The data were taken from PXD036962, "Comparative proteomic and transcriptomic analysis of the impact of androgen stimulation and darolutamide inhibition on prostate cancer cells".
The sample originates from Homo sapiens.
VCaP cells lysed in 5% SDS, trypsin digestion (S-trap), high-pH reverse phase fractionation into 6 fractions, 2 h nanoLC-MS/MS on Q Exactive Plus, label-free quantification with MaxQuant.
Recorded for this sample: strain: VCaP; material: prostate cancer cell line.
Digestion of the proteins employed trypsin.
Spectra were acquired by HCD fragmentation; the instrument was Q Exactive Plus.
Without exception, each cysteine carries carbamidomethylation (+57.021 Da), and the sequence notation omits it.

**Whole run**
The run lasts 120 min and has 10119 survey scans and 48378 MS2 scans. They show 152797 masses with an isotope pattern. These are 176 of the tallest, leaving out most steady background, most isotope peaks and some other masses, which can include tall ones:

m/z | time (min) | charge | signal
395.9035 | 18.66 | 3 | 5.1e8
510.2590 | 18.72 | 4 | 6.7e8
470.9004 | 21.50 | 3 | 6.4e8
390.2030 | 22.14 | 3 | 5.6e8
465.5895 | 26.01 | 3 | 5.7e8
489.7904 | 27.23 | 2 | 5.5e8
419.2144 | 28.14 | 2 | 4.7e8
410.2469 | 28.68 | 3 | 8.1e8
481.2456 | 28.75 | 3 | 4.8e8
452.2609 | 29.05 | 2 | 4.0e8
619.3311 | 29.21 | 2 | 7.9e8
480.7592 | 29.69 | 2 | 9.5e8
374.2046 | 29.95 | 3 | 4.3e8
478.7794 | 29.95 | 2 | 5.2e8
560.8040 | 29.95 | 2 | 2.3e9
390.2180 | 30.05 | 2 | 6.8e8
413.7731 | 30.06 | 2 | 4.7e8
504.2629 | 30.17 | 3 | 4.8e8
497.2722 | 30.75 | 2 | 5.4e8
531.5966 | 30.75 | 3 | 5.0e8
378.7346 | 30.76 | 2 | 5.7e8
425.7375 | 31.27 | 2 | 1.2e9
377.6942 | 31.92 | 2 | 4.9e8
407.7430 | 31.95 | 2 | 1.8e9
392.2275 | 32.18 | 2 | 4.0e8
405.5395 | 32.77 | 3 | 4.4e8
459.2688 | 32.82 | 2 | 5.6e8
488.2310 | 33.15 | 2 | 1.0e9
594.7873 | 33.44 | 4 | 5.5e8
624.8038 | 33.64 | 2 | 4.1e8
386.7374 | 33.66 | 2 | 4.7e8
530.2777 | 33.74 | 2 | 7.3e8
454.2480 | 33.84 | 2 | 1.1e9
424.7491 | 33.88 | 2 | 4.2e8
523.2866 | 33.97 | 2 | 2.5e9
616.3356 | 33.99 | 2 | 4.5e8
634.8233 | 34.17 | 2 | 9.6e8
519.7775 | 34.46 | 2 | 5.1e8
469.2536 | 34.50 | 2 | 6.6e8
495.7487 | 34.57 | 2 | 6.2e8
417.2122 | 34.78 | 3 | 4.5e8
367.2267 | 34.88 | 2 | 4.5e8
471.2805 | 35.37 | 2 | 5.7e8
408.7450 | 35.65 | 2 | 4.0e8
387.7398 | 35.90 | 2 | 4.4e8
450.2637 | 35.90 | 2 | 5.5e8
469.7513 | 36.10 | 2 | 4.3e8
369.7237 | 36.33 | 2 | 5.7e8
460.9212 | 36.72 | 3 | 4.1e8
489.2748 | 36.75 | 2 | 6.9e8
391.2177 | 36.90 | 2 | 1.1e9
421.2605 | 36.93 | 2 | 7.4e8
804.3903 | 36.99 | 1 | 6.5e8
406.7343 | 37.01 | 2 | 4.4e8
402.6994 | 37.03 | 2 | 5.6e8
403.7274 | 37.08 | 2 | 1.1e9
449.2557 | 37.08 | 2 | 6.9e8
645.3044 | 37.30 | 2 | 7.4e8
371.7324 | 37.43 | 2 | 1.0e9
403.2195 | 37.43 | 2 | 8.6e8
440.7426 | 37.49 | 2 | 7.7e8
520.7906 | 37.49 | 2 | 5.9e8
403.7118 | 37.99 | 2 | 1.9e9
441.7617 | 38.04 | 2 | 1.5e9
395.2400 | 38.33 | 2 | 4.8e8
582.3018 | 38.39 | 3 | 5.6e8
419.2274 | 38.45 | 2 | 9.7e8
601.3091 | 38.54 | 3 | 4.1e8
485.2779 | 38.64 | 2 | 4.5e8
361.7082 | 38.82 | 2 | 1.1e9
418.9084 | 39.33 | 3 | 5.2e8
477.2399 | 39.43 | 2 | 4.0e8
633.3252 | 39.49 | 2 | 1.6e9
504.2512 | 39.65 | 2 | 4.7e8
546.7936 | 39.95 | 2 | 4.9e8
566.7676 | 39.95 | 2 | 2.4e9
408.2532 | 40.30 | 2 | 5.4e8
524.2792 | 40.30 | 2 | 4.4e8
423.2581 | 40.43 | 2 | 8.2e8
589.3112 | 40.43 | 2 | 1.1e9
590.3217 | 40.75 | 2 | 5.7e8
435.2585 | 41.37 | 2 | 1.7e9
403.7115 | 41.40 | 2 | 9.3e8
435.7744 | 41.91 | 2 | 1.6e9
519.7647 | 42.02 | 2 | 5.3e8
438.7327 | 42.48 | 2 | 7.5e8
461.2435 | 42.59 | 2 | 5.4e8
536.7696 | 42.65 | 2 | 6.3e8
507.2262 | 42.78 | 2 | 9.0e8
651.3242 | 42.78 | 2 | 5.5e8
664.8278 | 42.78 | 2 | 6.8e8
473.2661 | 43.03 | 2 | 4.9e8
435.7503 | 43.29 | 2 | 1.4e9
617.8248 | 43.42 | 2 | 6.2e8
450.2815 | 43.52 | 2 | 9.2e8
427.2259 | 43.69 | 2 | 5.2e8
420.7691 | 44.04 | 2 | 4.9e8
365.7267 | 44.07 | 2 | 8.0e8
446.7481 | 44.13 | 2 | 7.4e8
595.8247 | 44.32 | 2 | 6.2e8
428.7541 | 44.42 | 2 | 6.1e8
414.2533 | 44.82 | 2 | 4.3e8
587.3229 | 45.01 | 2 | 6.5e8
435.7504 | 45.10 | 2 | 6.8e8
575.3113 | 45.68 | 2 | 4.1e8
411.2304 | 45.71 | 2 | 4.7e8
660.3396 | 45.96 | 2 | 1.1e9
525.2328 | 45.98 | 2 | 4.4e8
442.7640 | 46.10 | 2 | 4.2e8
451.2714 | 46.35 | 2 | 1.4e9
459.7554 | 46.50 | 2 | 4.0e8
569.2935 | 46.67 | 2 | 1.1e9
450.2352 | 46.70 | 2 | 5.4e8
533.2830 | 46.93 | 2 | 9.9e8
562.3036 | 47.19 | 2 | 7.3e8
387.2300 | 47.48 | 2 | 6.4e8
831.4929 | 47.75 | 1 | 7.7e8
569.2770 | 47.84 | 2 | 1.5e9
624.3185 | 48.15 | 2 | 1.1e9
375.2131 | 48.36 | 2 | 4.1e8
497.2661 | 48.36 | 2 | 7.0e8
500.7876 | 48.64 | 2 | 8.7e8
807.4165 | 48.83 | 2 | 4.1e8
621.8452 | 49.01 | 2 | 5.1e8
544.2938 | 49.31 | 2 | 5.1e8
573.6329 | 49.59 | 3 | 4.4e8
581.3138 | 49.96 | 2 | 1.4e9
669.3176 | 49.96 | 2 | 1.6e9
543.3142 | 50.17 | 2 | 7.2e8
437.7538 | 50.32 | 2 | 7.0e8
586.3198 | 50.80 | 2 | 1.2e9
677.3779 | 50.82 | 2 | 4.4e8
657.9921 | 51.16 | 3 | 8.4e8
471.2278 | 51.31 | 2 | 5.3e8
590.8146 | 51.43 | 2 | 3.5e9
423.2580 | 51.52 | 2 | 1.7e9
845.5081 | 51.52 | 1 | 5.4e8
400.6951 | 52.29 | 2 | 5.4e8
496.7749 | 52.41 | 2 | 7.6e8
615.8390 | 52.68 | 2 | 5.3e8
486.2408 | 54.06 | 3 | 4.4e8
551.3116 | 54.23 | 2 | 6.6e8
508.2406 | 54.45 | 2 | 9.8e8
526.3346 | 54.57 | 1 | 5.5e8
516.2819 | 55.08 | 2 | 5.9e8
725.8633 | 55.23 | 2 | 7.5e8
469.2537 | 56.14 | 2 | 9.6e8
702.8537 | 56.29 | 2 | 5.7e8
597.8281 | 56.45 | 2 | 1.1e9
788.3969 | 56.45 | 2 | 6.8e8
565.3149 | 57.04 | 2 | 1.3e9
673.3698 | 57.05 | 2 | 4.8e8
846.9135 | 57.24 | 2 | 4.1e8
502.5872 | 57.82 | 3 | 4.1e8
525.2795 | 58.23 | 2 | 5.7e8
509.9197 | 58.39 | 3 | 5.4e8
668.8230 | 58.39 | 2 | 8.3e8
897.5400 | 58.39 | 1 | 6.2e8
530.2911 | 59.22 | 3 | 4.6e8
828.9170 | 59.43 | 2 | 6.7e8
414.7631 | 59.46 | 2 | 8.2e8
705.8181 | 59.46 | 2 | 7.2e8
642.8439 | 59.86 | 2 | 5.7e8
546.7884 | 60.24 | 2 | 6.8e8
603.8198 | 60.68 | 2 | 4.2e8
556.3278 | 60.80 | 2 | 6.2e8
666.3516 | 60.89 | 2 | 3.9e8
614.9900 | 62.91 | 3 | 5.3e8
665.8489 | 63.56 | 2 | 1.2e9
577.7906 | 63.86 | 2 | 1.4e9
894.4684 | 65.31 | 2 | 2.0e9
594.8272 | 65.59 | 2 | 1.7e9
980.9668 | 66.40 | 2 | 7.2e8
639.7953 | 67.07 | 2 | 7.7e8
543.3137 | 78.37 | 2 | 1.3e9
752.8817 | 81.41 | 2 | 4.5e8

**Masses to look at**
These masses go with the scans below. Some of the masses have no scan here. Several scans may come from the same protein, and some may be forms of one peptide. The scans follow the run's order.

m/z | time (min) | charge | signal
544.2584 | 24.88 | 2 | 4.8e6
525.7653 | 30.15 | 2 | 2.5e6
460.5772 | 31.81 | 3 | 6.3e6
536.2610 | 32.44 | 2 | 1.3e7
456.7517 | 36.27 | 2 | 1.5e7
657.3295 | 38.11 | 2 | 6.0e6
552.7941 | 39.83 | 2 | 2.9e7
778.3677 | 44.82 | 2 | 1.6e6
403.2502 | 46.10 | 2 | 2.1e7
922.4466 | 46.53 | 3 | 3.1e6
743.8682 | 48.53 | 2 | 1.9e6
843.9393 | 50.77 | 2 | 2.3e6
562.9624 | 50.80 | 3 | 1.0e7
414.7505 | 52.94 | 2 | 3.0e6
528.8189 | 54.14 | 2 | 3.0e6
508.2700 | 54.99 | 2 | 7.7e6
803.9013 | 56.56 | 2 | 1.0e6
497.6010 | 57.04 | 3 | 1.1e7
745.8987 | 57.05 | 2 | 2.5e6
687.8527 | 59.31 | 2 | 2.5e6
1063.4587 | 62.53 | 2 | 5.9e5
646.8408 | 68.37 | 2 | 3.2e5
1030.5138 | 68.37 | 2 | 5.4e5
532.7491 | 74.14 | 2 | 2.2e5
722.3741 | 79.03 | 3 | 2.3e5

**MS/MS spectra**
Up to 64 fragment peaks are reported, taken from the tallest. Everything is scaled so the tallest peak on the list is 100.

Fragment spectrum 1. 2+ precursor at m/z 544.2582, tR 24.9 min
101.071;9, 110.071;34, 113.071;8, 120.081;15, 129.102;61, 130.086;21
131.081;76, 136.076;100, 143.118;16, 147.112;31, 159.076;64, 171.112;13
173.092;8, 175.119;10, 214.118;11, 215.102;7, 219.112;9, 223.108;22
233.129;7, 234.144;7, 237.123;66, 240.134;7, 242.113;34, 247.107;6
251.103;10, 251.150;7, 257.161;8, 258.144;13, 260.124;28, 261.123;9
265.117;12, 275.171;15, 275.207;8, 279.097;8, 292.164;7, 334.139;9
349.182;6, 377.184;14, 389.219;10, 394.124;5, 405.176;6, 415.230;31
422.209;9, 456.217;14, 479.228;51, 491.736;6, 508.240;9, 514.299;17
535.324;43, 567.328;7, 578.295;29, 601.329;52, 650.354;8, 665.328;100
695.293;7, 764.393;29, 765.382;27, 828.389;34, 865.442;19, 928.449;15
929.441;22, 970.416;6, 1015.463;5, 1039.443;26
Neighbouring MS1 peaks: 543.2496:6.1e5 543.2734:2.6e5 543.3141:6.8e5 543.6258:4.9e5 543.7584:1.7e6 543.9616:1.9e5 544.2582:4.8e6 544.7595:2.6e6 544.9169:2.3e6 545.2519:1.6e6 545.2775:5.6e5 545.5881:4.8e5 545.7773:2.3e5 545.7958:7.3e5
Identified fragments:
y_1: 147.112
y_2: 275.171
y_3: 422.209
y_4: 479.228
y_5: 578.295
y_6: 665.328
y_7: 828.389
y_8: 929.441
b_2: 159.076
b_3: 260.124
y_1-18: 129.102
y_1-17: 130.086
y_2-18: 257.161
y_2-17: 258.144
y_4-64: 415.230
y_5-64: 514.299
y_6-64: 601.329
y_7-64: 764.393
y_8-64: 865.442
y_8-18^2: 456.217
y_9-18^2: 491.736
b_3-18: 242.113
b_4-18: 405.176
a_2: 131.081
AT internal: 173.092
YS-28 internal: 223.108
TY-28 internal: 237.123
TY-18 internal: 247.107
YS internal: 251.103
TY internal: 265.117
Imm-Q: 101.071
Imm-Y: 136.076
Candidate: SATYSVGM[Oxidation]QK (confidence 99%)
From: Rhophilin-2 (RHPN2, Q8IUC4) (or a close relative)

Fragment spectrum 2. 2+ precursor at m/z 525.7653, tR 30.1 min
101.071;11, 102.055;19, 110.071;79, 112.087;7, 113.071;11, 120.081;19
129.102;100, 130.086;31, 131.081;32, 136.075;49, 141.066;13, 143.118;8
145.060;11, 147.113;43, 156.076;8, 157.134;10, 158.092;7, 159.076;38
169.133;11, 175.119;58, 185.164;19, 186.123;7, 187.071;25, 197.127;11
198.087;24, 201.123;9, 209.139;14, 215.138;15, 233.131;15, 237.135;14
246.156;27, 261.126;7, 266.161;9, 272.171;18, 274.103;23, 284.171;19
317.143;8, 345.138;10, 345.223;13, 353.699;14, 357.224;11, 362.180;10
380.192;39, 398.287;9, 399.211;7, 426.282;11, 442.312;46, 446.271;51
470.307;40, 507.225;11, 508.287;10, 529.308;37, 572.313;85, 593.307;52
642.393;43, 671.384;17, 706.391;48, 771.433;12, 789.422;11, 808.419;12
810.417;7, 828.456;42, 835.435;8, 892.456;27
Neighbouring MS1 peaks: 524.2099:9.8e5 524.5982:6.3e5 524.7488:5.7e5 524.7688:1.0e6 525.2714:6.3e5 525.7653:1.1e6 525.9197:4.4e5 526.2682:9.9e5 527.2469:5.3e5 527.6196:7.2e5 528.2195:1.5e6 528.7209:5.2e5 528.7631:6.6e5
Identified fragments:
y_1: 175.119
y_2: 246.156
y_3: 345.223
y_4: 446.271
y_5: 593.307
y_6: 706.391
y_6^2: 353.699
y_7: 835.435
y_8: 892.456
b_2: 159.076
b_4: 345.138
y_1-17: 158.092
y_5-64: 529.308
y_6-64: 642.393
y_7-64: 771.433
y_8-64: 828.456
b_2-18: 141.066
b_3-18: 198.087
a_2: 131.081
a_4: 317.143
SGE internal: 274.103
Imm-E: 102.055
Imm-R-17: 112.087
Candidate: ASGELM[Oxidation]TVAR (confidence 99%)
From: Glutamate--cysteine ligase catalytic subunit (GCLC, P48506)

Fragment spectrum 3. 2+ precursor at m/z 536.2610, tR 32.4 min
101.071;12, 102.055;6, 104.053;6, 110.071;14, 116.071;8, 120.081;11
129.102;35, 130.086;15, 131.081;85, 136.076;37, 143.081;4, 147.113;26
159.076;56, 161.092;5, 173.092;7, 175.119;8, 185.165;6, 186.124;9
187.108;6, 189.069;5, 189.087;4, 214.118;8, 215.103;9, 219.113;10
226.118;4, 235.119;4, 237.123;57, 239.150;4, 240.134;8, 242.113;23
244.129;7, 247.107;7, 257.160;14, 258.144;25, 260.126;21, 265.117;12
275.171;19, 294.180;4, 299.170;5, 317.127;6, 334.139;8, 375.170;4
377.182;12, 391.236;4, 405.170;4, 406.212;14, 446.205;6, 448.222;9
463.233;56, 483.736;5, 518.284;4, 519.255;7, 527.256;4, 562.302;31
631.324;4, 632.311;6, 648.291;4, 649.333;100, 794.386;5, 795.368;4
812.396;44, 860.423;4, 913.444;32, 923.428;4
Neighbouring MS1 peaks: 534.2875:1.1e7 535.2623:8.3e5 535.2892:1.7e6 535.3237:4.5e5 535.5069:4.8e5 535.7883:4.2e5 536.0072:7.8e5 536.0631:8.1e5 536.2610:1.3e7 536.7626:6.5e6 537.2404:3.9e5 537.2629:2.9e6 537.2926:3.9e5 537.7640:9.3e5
Against scan 1, the neutral mass is about 15.99 Da lighter. The peaks in common include that scan's b_2, b_3, y_1 and y_2. Shifted by that mass: scan 1's y_3 to 406.212, y_4 to 463.233, y_5 to 562.302, y_6 to 649.333, y_7 to 812.396.
Identified fragments:
y_1: 147.113
y_2: 275.171
y_3: 406.212
y_4: 463.233
y_5: 562.302
y_6: 649.333
y_7: 812.396
y_8: 913.444
b_2: 159.076
b_3: 260.126
y_1-18: 129.102
y_1-17: 130.086
y_2-18: 257.160
y_2-17: 258.144
y_4-17: 446.205
y_6-18: 631.324
y_6-17: 632.311
y_7-18: 794.386
y_7-17: 795.368
y_8-18^2: 448.222
y_9-18^2: 483.736
b_3-18: 242.113
a_2: 131.081
p-18^2: 527.256
AT internal: 173.092
SV internal: 187.108
GM internal: 189.069
SVG-18 internal: 226.118
TY-28 internal: 237.123
SVG internal: 244.129
TY-18 internal: 247.107
TY internal: 265.117
GMQ internal: 317.127
SVGM internal: 375.170
Imm-Q: 101.071
Imm-M: 104.053
Imm-Y: 136.076
Candidate: SATYSVGMQK (confidence 99%)
From: Rhophilin-2 (RHPN2, Q8IUC4) (or a close relative)

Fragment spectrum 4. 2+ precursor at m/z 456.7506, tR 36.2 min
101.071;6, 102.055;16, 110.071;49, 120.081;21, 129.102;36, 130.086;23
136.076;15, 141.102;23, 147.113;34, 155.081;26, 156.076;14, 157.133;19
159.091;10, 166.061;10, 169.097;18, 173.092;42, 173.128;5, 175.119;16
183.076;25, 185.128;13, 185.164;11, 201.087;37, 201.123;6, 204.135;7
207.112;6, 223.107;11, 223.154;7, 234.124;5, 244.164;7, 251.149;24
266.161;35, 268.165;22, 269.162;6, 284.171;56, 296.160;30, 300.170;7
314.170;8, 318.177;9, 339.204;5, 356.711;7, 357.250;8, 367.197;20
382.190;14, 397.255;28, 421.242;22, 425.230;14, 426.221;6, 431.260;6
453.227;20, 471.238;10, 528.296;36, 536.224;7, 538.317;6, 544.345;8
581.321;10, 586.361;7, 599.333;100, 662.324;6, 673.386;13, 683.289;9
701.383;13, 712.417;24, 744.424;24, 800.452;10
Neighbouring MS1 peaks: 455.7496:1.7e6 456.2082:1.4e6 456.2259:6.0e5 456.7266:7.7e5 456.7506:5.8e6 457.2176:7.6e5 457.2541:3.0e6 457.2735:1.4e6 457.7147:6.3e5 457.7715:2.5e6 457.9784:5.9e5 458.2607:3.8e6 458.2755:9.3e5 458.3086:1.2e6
Identified fragments:
y_1: 147.113
y_2: 284.171
y_3: 397.255
y_4: 528.296
y_5: 599.333
y_5^2: 300.170
y_6: 712.417
y_6^2: 356.711
b_2: 201.087
b_3: 314.170
y_1-18: 129.102
y_1-17: 130.086
y_2-18: 266.161
b_2-18: 183.076
b_3-18: 296.160
b_4-18: 367.197
a_1: 102.055
a_2: 173.092
AI-28 internal: 157.133
AI internal: 185.128
LH-28 internal: 223.154
LH internal: 251.149
MLH internal: 382.190
AMLH internal: 453.227
Imm-H: 110.071
Candidate: EAIAMLHK (confidence 99%)
From: Cohesin subunit SA-2 (STAG2, Q8N3U4)

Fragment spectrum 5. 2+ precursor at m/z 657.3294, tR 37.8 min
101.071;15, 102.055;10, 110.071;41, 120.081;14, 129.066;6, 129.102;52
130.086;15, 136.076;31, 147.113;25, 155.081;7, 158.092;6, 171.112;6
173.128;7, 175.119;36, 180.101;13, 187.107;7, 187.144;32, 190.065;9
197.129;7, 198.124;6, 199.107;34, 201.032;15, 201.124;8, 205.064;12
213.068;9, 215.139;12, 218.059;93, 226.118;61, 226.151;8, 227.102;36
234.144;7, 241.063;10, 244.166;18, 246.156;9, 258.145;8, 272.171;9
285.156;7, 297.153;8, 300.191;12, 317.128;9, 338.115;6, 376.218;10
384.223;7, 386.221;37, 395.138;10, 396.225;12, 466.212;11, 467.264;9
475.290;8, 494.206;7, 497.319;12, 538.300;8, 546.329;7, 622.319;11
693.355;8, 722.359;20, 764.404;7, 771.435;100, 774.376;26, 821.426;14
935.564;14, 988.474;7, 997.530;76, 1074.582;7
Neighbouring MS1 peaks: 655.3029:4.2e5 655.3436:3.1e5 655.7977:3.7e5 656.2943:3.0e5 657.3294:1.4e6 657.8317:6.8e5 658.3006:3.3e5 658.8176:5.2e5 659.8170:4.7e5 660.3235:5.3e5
Identified fragments:
y_1: 147.113
y_2: 234.144
y_4: 376.218
y_5: 475.290
y_6: 546.329
y_9: 771.435
y_9^2: 386.221
y_11: 997.530
b_2: 218.059
b_3: 317.128
y_1-18: 129.102
y_1-17: 130.086
a_2: 190.065
PGA internal: 226.118
PGAA internal: 297.153
PGAAV internal: 396.225
PGAAVA internal: 467.264
Imm-E: 102.055
Candidate: GCVPEPGAAVAASK (confidence 99%)
From: Androgen receptor (AR, P10275)

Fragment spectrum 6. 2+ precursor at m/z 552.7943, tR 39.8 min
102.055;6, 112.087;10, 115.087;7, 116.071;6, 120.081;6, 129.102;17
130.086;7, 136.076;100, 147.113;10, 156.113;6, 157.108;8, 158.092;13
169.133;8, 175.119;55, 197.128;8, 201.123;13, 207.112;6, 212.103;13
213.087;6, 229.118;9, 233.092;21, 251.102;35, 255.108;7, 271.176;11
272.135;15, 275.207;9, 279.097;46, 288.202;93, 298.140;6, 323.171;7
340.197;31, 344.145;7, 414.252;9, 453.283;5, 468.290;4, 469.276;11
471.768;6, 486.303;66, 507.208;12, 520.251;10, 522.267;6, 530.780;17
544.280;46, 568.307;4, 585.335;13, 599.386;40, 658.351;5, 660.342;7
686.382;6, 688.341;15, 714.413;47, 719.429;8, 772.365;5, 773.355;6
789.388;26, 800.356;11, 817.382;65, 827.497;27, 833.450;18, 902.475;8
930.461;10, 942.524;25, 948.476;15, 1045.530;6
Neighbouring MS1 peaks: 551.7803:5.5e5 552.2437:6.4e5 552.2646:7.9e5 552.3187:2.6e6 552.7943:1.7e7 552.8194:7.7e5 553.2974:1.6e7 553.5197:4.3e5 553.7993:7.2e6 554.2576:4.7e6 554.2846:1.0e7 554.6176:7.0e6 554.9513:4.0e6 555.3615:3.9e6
Identified fragments:
y_1: 175.119
y_2: 288.202
y_5: 585.335
y_6: 686.382
y_7: 833.450
y_8: 948.476
b_2: 272.135
b_4: 520.251
b_6: 688.341
b_7: 817.382
b_8: 930.461
y_1-18: 157.108
y_1-17: 158.092
y_2-17: 271.176
y_5-17: 568.307
b_2-17: 255.108
b_7-17: 800.356
a_6: 660.342
a_7: 789.388
a_8: 902.475
p-17^2: 544.280
PAE internal: 298.140
Imm-E: 102.055
Imm-R-17: 112.087
Imm-F: 120.081
Candidate: RDFTPAELR (confidence 99%)
From: Membrane-associated progesterone receptor component 1 (PGRMC1, O00264)

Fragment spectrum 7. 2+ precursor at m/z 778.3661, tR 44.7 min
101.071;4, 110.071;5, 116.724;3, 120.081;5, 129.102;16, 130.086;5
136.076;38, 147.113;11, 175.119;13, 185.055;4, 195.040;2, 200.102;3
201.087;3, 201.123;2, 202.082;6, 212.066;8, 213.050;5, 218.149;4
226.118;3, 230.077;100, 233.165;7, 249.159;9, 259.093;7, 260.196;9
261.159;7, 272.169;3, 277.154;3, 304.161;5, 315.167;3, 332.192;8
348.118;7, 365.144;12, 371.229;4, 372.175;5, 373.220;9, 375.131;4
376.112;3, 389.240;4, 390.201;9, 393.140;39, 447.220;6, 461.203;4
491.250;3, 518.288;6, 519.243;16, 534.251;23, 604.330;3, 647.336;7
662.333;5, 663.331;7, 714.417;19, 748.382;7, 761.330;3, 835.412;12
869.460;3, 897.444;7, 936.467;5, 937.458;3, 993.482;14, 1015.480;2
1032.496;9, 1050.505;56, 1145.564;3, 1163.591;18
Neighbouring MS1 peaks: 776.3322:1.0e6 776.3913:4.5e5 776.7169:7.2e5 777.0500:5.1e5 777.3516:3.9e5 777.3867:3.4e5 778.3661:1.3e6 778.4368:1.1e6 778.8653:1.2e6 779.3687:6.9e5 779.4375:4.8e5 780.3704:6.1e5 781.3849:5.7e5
Identified fragments:
y_1: 147.113
y_2: 218.149
y_3: 332.192
y_4: 447.220
y_5: 534.251
y_6: 647.336
y_7: 748.382
y_8: 835.412
y_9: 936.467
y_10: 993.482
y_11: 1050.505
y_12: 1163.591
b_2: 230.077
b_3: 393.140
y_1-18: 129.102
y_1-17: 130.086
y_2-17: 201.123
y_3-17: 315.167
y_11-18: 1032.496
b_2-18: 212.066
b_2-17: 213.050
b_3-18: 375.131
b_3-17: 376.112
a_2: 202.082
a_3: 365.144
YL-28 internal: 249.159
YL internal: 277.154
Imm-Y: 136.076
Candidate: DNYLGGTSTISDNAK (confidence 99%)
From: Androgen receptor (AR, P10275)

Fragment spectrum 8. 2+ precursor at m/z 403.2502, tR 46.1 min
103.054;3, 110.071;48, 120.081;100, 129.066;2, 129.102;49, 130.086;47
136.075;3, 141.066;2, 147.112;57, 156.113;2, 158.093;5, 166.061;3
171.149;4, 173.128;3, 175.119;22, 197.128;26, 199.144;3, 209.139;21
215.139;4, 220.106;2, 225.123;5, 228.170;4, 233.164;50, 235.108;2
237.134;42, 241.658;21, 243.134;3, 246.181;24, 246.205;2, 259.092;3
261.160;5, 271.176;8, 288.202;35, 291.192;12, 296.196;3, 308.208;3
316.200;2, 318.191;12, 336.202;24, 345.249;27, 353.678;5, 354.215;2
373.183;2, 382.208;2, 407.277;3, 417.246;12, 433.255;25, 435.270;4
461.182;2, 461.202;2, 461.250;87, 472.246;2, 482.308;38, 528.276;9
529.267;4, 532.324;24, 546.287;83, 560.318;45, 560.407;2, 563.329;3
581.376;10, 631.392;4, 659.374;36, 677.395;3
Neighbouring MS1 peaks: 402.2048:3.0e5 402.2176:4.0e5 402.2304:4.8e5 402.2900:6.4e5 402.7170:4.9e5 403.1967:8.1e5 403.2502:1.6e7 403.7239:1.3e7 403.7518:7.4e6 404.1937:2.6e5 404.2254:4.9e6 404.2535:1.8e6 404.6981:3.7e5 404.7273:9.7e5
Identified fragments:
y_1: 147.112
y_2: 246.181
y_3: 345.249
y_4: 482.308
y_4^2: 241.658
y_5: 581.376
y_5^2: 291.192
b_2: 225.123
b_4: 461.250
b_5: 560.318
y_1-18: 129.102
y_1-17: 130.086
y_2-18: 228.170
a_2: 197.128
a_3: 296.196
a_4: 433.255
a_5: 532.324
VV-28 internal: 171.149
VV internal: 199.144
VH-28 internal: 209.139
VH internal: 237.134
VHV internal: 336.202
VHVV internal: 435.270
Imm-H: 110.071
Candidate: [Gln->pyro-Glu]-QLVHVVK (confidence 99%)
From: Androgen receptor (AR, P10275)

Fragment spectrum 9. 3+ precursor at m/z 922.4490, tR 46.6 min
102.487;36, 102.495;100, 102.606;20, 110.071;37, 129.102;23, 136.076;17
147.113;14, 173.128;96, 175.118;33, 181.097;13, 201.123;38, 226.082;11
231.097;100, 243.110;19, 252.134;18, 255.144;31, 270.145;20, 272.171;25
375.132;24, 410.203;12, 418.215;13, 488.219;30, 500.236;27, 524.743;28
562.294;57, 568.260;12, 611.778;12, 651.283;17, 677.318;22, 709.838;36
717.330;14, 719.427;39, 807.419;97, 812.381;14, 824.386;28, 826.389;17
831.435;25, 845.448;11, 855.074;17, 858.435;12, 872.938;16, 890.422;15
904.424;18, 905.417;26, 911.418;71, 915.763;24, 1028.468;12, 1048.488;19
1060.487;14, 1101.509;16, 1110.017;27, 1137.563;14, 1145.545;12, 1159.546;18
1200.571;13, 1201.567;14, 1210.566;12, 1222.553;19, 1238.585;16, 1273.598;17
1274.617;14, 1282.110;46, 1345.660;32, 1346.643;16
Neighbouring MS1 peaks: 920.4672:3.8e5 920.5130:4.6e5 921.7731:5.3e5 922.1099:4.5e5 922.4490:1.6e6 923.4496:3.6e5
Identified fragments:
y_1: 175.118
y_5: 562.294
y_6: 677.318
y_7: 824.386
y_8: 911.418
y_9: 1048.488
y_9^2: 524.743
y_10^2: 568.260
y_11: 1222.553
y_11^2: 611.778
y_13^2: 709.838
y_19^2: 1060.487
y_20^2: 1110.017
y_21^2: 1159.546
y_23^2: 1238.585
y_24^2: 1282.110
y_24^3: 855.074
b_2: 201.123
b_12: 1274.617
b_13: 1345.660
b_17^2: 858.435
b_21^2: 1101.509
y_22-17^2: 1201.567
y_24-17^2: 1273.598
b_3-18: 270.145
a_2: 173.128
p-18^3: 915.763
Imm-H: 110.071
Candidate: SLSGTVVSEREEAPVSSHSFDSSNVR selected as M+2 (confidence 99%)
From: Ubiquitin carboxyl-terminal hydrolase 54 (USP54, Q70EL1)

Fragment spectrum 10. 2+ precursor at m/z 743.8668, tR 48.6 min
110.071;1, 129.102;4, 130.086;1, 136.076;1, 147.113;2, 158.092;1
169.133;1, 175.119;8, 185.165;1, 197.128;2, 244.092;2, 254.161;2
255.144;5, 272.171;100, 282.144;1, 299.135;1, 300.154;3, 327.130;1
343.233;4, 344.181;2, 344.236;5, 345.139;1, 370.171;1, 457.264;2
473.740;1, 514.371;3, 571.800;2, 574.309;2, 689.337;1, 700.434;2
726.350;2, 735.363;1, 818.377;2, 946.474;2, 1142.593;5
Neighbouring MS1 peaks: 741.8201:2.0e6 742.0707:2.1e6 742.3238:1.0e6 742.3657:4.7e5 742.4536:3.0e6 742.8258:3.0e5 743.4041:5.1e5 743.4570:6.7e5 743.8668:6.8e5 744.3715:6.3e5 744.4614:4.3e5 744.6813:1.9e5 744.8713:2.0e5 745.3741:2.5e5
Identified fragments:
y_1: 175.119
y_4: 574.309
y_5: 689.337
y_6: 818.377
y_7: 946.474
y_7^2: 473.740
y_9: 1142.593
y_9^2: 571.800
b_2: 244.092
b_3: 345.139
y_1-17: 158.092
b_3-18: 327.130
Candidate: [Formyl]-TNTPVKEDWNVR (confidence 85%)
From: General transcription factor II-I (GTF2I, P78347)

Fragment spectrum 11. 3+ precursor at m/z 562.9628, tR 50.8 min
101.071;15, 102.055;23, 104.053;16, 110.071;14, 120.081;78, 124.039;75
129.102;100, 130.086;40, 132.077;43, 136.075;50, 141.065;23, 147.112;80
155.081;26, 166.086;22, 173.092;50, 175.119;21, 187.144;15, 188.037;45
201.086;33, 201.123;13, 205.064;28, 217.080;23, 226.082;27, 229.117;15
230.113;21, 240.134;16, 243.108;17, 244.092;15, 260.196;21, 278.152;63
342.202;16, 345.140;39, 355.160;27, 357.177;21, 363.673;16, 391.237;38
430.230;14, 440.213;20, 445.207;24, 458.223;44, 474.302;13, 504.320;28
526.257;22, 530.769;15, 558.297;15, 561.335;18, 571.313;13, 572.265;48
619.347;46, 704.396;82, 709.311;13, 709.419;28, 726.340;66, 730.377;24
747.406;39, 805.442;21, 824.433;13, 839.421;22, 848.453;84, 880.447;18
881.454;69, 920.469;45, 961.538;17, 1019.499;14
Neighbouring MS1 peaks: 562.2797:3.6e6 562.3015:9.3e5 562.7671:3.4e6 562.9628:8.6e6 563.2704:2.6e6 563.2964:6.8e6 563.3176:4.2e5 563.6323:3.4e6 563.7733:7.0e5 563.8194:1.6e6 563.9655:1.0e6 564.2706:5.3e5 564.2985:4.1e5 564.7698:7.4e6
Identified fragments:
y_1: 147.112
y_2: 278.152
y_3: 391.237
y_4: 504.320
y_5: 619.347
y_6: 747.406
y_7: 848.453
y_8: 961.538
b_2: 201.086
b_4: 458.223
b_5: 572.265
b_7: 726.340
b_7^2: 363.673
b_8: 839.421
y_1-18: 129.102
y_1-17: 130.086
y_6-17: 730.377
b_4-18: 440.213
b_7-17: 709.311
b_7-17^2: 355.160
b_10-17^2: 526.257
a_2: 173.092
a_4: 430.230
PG internal: 155.081
DI-28 internal: 201.123
EN-18 internal: 226.082
DI internal: 229.117
TQ internal: 230.113
EN internal: 244.092
DII internal: 342.202
TQD internal: 345.140
QDI internal: 357.177
Imm-Q: 101.071
Imm-E: 102.055
Imm-M: 104.053
Candidate: AEKENPGLTQDIIMK (confidence 99%)
From: Programmed cell death protein 10 (PDCD10, Q9BUL8)

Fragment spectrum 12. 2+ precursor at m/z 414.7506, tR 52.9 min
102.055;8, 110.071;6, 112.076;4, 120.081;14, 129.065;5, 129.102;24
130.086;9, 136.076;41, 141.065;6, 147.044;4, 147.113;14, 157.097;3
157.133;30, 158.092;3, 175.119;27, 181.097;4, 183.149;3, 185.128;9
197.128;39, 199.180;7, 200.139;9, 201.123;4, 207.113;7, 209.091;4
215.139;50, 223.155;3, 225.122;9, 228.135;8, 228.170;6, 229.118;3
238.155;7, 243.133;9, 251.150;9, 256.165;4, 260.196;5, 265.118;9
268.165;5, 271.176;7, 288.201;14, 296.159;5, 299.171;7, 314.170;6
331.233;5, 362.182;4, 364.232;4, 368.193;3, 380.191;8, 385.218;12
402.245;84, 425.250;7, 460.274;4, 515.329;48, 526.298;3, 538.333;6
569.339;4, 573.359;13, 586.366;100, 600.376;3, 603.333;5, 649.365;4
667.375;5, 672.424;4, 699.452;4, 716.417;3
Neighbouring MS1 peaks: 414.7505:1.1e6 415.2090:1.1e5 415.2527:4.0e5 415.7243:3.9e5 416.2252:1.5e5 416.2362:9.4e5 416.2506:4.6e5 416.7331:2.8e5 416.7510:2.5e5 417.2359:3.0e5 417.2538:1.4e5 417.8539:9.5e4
Identified fragments:
y_1: 175.119
y_2: 288.201
y_3: 402.245
y_4: 515.329
y_5: 586.366
y_6: 699.452
b_2: 243.133
b_3: 314.170
y_1-17: 158.092
y_2-17: 271.176
y_3-17: 385.218
y_5-17: 569.339
b_2-18: 225.122
b_3-18: 296.159
a_1: 102.055
a_2: 215.139
LA-28 internal: 157.133
LA internal: 185.128
IN-28 internal: 200.139
IN internal: 228.135
AIN internal: 299.171
Candidate: ELAINIR (confidence 99%)
From: Kinesin-like protein KIF7 (KIF7, Q2M1P5)

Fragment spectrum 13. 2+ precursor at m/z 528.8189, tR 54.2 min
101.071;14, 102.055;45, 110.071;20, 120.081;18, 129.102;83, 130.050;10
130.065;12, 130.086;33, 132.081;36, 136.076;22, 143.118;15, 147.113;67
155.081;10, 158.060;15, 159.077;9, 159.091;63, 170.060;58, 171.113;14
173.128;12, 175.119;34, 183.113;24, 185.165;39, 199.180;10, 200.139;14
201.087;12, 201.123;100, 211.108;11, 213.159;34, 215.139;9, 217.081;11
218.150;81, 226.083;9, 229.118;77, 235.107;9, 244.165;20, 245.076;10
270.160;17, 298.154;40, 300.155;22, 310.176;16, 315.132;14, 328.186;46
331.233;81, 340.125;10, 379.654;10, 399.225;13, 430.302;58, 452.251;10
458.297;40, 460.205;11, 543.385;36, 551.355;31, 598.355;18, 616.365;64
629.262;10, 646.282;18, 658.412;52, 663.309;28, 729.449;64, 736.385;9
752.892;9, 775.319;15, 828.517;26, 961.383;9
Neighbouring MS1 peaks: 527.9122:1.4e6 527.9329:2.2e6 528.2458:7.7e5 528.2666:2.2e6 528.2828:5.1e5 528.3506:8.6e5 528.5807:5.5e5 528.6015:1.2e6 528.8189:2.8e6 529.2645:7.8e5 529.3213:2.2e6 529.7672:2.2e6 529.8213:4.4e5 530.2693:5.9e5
Identified fragments:
y_1: 147.113
y_4: 458.297
y_6: 616.365
y_7: 729.449
y_8: 828.517
b_2: 229.118
b_3: 328.186
y_1-18: 129.102
y_1-17: 130.086
y_6-18: 598.355
b_2-18: 211.108
b_3-18: 310.176
a_1: 102.055
a_2: 201.123
TPT internal: 300.155
Candidate: EVVIGTPTLK (confidence 99%)
From: ATPase family gene 2 protein homolog B (AFG2B, Q9BVQ7)

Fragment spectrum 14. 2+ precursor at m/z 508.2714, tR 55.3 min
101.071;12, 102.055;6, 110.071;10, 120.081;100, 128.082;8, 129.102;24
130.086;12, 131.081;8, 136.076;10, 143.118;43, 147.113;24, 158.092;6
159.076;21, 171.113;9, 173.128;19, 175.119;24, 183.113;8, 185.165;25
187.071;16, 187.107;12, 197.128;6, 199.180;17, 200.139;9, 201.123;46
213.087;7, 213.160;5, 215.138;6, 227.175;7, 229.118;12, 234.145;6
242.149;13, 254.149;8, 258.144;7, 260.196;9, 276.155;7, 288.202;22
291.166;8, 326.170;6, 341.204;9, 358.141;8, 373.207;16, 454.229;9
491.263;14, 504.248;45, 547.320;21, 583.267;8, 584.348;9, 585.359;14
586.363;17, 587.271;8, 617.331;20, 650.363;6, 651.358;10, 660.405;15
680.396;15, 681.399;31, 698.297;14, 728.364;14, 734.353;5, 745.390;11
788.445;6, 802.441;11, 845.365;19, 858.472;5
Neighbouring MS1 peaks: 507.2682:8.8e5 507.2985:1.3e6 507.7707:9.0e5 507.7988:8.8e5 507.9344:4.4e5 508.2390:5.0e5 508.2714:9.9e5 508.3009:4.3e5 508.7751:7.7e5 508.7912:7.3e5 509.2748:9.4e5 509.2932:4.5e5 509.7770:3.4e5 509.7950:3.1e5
Identified fragments: no assignments
Candidate: no peptide assigned

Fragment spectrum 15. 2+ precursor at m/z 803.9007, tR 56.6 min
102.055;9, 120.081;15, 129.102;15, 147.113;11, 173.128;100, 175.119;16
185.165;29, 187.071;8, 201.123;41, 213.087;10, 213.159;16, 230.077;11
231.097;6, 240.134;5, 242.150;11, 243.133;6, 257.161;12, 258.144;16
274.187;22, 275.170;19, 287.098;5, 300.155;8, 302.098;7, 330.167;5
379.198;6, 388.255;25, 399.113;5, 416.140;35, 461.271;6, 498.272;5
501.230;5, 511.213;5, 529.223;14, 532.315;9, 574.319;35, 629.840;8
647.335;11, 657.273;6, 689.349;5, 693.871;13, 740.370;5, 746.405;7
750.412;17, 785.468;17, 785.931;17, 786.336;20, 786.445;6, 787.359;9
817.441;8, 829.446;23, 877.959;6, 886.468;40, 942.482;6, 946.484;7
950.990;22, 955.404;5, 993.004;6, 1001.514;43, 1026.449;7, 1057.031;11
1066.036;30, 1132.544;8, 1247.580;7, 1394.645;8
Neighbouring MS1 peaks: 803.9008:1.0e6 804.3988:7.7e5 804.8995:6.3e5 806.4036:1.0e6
Identified fragments:
y_1: 147.113
y_5: 461.271
y_7: 647.335
y_8: 746.405
y_9: 817.441
y_10: 946.484
y_12: 1132.544
y_13: 1247.580
y_14: 1394.645
b_2: 213.159
y_1-18: 129.102
a_2: 185.165
Imm-E: 102.055
Imm-F: 120.081
Candidate: VIFDGEEAVDAGGVTK (confidence 99%)
From: Probable E3 ubiquitin-protein ligase HERC3 (HERC3, Q15034)

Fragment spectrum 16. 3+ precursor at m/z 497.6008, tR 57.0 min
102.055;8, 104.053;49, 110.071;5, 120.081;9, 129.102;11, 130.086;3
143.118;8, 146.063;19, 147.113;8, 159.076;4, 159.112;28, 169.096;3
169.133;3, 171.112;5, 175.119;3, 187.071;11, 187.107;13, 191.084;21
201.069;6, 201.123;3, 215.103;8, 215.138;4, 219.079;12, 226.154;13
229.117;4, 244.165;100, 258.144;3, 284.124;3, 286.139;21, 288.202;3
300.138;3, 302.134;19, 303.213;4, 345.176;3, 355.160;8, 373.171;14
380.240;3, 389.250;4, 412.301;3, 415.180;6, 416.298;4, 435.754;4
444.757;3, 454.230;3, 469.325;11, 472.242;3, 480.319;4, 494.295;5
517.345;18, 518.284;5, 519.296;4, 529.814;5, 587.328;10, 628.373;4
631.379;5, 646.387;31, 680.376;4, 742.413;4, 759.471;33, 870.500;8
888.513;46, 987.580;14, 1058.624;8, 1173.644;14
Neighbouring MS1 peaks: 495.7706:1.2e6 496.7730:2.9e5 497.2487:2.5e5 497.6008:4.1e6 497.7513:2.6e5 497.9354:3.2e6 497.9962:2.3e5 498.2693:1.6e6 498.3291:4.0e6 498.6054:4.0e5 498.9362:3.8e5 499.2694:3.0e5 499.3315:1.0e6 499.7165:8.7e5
Identified fragments:
y_1: 147.113
y_2: 303.213
y_3: 416.298
y_4: 517.345
y_5: 646.387
y_6: 759.471
y_6^2: 380.240
y_7: 888.513
y_7^2: 444.757
y_8: 987.580
y_8^2: 494.295
y_9: 1058.624
y_9^2: 529.814
y_10: 1173.644
y_10^2: 587.328
y_12^2: 680.376
b_2: 219.079
y_1-18: 129.102
y_1-17: 130.086
y_5-18: 628.373
y_7-18: 870.500
y_7-18^2: 435.754
b_2-18: 201.069
b_3-18: 300.138
a_2: 191.084
AV-28 internal: 143.118
DA-28 internal: 159.076
SV-28 internal: 159.112
SV-18 internal: 169.096
AV internal: 171.112
DA internal: 187.071
SV internal: 187.107
VE-28 internal: 201.123
VD internal: 215.103
TL internal: 215.138
VE internal: 229.117
SVD-18 internal: 284.124
VDA internal: 286.139
SVD internal: 302.134
SVDA internal: 373.171
DAVE internal: 415.180
Imm-E: 102.055
Imm-M: 104.053
Candidate: MSVDAVEIETLRK (confidence 99%)
From: General transcription factor II-I (GTF2I, P78347)

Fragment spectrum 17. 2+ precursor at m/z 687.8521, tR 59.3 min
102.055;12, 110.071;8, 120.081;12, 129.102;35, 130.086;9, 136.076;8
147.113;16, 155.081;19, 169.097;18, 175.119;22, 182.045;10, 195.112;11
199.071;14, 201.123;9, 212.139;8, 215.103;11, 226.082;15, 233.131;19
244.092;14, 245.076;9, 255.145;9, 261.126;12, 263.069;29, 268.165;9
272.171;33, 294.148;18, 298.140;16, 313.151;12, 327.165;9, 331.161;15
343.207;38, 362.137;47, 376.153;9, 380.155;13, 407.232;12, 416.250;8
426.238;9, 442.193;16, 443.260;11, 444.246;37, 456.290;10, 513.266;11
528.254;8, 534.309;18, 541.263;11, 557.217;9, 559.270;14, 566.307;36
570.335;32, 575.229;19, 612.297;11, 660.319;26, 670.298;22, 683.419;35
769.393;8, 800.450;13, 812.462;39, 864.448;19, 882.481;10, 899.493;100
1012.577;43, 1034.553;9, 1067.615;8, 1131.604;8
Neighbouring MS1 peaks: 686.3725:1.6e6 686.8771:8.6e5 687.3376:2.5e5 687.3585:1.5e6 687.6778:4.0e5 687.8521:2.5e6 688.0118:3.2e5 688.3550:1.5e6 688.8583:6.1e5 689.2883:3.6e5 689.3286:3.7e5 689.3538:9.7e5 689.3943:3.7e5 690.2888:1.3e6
Identified fragments:
y_1: 147.113
y_2: 294.148
y_3: 407.232
y_7: 864.448
y_9: 1034.553
y_10: 1131.604
y_10^2: 566.307
b_2: 244.092
b_6: 612.297
y_1-18: 129.102
y_1-17: 130.086
y_7-64: 800.450
y_10-64: 1067.615
y_10-64^2: 534.309
b_2-18: 226.082
b_4-18: 380.155
a_1: 102.055
a_3: 313.151
Candidate: ENPGLTQDIIM[Oxidation]K (confidence 99%)
From: Programmed cell death protein 10 (PDCD10, Q9BUL8)

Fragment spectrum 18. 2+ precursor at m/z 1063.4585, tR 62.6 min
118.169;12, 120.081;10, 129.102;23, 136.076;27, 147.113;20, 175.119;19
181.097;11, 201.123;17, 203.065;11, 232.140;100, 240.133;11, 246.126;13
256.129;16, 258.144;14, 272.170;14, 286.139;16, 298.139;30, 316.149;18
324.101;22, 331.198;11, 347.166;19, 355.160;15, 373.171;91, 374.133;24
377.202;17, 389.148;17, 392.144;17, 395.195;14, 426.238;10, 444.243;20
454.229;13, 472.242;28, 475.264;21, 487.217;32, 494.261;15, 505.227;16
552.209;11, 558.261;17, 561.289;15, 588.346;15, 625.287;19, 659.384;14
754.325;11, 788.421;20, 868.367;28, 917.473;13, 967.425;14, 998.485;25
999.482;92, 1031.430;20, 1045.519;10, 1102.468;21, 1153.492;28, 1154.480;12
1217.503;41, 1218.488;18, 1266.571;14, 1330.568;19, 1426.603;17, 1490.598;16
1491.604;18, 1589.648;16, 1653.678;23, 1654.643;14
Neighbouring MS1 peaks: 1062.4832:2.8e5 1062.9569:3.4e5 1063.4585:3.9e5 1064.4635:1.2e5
Identified fragments:
y_1: 147.113
y_3: 377.202
y_5: 625.287
y_6: 754.325
y_7: 868.367
y_8: 1031.430
y_9: 1102.468
y_10: 1217.503
y_11: 1330.568
y_12: 1490.598
y_13: 1653.678
b_2: 203.065
b_3: 316.149
b_4: 373.171
b_5: 472.242
y_1-18: 129.102
y_2-18: 258.144
y_5-64: 561.289
y_10-64: 1153.492
y_12-64: 1426.603
b_3-18: 298.139
b_4-18: 355.160
b_5-18: 454.229
a_5: 444.243
CID internal: 389.148
YCID internal: 552.209
Imm-Y: 136.076
y_12 isotope: 1491.604
Candidate: DSLGVYCIDAYNETM[Oxidation]TEK selected as M+1 (confidence 99%)
From: TRPM8 channel-associated factor 1 (TCAF1, Q9Y4C2)

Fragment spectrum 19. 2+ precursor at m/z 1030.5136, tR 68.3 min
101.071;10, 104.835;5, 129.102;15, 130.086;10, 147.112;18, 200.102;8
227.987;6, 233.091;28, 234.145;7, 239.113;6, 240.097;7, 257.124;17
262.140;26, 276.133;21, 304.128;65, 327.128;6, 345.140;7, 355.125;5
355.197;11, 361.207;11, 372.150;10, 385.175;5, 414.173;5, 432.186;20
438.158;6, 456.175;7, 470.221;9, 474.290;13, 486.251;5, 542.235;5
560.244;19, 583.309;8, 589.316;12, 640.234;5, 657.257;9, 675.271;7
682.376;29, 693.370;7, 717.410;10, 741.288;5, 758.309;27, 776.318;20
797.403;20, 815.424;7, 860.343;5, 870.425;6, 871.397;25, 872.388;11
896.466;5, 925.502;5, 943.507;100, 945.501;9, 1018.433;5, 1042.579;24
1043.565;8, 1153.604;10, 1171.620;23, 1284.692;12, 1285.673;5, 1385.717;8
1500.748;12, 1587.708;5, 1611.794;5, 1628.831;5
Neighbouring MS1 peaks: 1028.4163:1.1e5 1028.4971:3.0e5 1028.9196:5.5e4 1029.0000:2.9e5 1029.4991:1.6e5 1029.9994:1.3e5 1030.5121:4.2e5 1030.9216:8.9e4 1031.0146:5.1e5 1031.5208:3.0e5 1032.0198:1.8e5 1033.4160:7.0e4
Identified fragments:
y_1: 147.112
y_2: 262.140
y_3: 361.207
y_4: 474.290
y_5: 589.316
y_6: 717.410
y_8: 943.507
y_9: 1042.579
y_10: 1171.620
y_11: 1284.692
y_14: 1628.831
b_2: 233.091
b_3: 304.128
b_4: 432.186
b_5: 560.244
b_6: 675.271
b_7: 776.318
y_1-18: 129.102
y_1-17: 130.086
y_8-18: 925.502
y_10-18: 1153.604
y_14-17: 1611.794
b_4-18: 414.173
b_5-18: 542.235
b_6-18: 657.257
b_7-18: 758.309
b_8-18: 871.397
a_3: 276.133
AQ internal: 200.102
QQ internal: 257.124
QDT-18 internal: 327.128
QDT internal: 345.140
PEK internal: 355.197
QQD internal: 372.150
PEKD internal: 470.221
EKDL internal: 486.251
PEKDL internal: 583.309
PEKDLV internal: 682.376
Imm-Q: 101.071
Candidate: [Formyl]-FGAQQDTIEVPEKDLVDK (confidence 90%)
From: DNA replication licensing factor MCM2 (MCM2, P49736)

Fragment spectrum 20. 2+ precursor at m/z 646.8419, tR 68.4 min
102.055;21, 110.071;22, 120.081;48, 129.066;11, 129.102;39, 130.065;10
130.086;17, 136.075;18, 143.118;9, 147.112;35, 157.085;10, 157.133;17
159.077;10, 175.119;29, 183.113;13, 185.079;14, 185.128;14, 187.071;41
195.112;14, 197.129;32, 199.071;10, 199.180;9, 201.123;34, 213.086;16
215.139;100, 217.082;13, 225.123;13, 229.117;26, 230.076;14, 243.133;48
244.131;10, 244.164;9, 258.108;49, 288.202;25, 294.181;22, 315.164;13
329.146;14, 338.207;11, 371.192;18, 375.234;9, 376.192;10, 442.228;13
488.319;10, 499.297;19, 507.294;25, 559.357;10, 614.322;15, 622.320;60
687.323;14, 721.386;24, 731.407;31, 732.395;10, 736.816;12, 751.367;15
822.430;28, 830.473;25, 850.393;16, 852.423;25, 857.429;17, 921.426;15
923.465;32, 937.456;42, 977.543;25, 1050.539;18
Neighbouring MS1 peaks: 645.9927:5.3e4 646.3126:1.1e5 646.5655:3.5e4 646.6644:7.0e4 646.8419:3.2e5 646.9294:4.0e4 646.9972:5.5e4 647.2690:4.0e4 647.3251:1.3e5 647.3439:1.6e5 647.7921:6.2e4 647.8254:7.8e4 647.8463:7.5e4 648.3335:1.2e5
Identified fragments:
y_1: 147.112
y_2: 294.181
y_4: 507.294
y_5: 622.320
y_6: 721.386
y_7: 822.430
y_8: 937.456
y_9: 1050.539
b_2: 243.133
y_1-18: 129.102
y_1-17: 130.086
b_2-18: 225.123
b_3-18: 338.207
a_1: 102.055
a_2: 215.139
VN[Deamidated]N internal: 329.146
Imm-F: 120.081
Candidate: ELLDTVN[Deamidated]NVFK (confidence 95%); alternatively ELLDTVNN[Deamidated]VFK (confidence 5%)
Localization is not certain.
From: Programmed cell death protein 10 (PDCD10, Q9BUL8)

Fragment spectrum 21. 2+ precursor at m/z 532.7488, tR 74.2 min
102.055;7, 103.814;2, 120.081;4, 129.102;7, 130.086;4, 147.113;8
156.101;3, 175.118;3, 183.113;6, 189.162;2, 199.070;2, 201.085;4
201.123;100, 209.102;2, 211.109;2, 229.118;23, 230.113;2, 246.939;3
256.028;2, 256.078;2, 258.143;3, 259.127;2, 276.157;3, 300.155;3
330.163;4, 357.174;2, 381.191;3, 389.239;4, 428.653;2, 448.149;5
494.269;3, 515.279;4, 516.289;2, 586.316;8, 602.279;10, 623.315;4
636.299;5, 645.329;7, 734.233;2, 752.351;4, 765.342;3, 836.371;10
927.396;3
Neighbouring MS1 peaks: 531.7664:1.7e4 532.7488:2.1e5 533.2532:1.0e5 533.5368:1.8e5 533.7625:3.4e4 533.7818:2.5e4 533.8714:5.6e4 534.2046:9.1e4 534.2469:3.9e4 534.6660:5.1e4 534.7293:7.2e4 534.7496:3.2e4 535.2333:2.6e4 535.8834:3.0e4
Identified fragments: no assignments
Candidate: no peptide assigned

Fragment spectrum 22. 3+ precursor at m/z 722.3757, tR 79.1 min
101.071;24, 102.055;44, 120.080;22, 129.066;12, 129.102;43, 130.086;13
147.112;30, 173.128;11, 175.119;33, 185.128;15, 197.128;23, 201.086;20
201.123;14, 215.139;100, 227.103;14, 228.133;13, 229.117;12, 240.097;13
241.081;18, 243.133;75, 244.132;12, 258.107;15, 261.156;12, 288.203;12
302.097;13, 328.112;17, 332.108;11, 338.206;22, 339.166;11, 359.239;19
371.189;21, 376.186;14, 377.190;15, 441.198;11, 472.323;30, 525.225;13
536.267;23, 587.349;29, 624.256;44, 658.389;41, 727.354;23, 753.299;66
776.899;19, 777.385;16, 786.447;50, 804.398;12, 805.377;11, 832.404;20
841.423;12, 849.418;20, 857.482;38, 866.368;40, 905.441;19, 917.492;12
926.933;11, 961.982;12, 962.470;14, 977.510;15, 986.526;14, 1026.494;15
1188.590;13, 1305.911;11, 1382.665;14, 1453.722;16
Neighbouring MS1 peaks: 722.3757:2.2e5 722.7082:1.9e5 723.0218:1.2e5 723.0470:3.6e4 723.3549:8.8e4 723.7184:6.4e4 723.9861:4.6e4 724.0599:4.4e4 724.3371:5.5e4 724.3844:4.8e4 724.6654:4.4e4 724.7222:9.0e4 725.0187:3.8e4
Identified fragments:
y_1: 147.112
y_2: 261.156
y_5: 536.267
y_8: 849.418
y_9: 977.510
y_12: 1382.665
y_13: 1453.722
y_13^2: 727.354
y_14^2: 776.899
y_16^2: 905.441
y_17^2: 961.982
b_2: 243.133
b_10: 1188.590
y_1-18: 129.102
y_1-17: 130.086
y_2-17: 244.132
y_8-17: 832.404
b_3-18: 338.206
a_1: 102.055
a_2: 215.139
LEQ internal: 371.189
Imm-Q: 101.071
Imm-F: 120.080
Candidate: ELLEQVAEFEKAEITSSNK (confidence 90%)
From: Leucine zipper transcription factor-like protein 1 (LZTFL1, Q9NQ48)

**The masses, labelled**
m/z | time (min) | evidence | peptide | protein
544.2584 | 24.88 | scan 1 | SATYSVGM[Oxidation]QK | RHPN2 (or a close relative)
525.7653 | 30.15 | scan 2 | ASGELM[Oxidation]TVAR | GCLC
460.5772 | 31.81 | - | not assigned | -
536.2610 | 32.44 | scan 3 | SATYSVGMQK | RHPN2 (or a close relative)
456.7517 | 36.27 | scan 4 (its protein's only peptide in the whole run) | EAIAMLHK | STAG2 (rests on one peptide)
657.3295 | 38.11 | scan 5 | GCVPEPGAAVAASK | AR
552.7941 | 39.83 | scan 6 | RDFTPAELR | PGRMC1
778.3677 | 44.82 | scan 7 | DNYLGGTSTISDNAK | AR
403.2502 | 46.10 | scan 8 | [Gln->pyro-Glu]-QLVHVVK | AR
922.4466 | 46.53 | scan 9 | SLSGTVVSEREEAPVSSHSFDSSNVR selected as M+2 | USP54
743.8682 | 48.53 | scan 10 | [Formyl]-TNTPVKEDWNVR | GTF2I
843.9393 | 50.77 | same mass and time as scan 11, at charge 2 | AEKENPGLTQDIIMK | PDCD10
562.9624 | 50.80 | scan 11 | AEKENPGLTQDIIMK | PDCD10
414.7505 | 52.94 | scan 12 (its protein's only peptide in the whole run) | ELAINIR | KIF7 (rests on one peptide)
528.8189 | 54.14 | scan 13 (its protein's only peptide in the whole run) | EVVIGTPTLK | AFG2B (rests on one peptide)
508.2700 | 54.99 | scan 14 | not assigned | -
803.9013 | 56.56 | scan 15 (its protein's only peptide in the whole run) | VIFDGEEAVDAGGVTK | HERC3 (rests on one peptide)
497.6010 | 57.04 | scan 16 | MSVDAVEIETLRK | GTF2I
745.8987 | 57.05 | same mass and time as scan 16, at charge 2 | MSVDAVEIETLRK | GTF2I
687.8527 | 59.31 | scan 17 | ENPGLTQDIIM[Oxidation]K | PDCD10
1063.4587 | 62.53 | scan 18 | DSLGVYCIDAYNETM[Oxidation]TEK selected as M+1 | TCAF1
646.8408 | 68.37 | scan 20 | ELLDTVN[Deamidated]NVFK (site uncertain) | PDCD10
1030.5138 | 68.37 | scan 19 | [Formyl]-FGAQQDTIEVPEKDLVDK | MCM2
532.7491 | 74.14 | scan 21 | not assigned | -
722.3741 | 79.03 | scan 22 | ELLEQVAEFEKAEITSSNK | LZTFL1

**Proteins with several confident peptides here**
- Scans 5, 7 and 8: 3 peptides of Androgen receptor (AR, P10275). These scans cover residues 130-143, 223-237 and 712-718 of its 920 residues.
- Scans 10 and 16: 2 peptides of General transcription factor II-I (GTF2I, P78347). These scans cover residues 102-114 and 556-567 of its 998 residues.
- Scans 11, 17 and 20: 3 peptides of Programmed cell death protein 10 (PDCD10, Q9BUL8). These scans cover residues 51-65 and 140-150 of its 212 residues.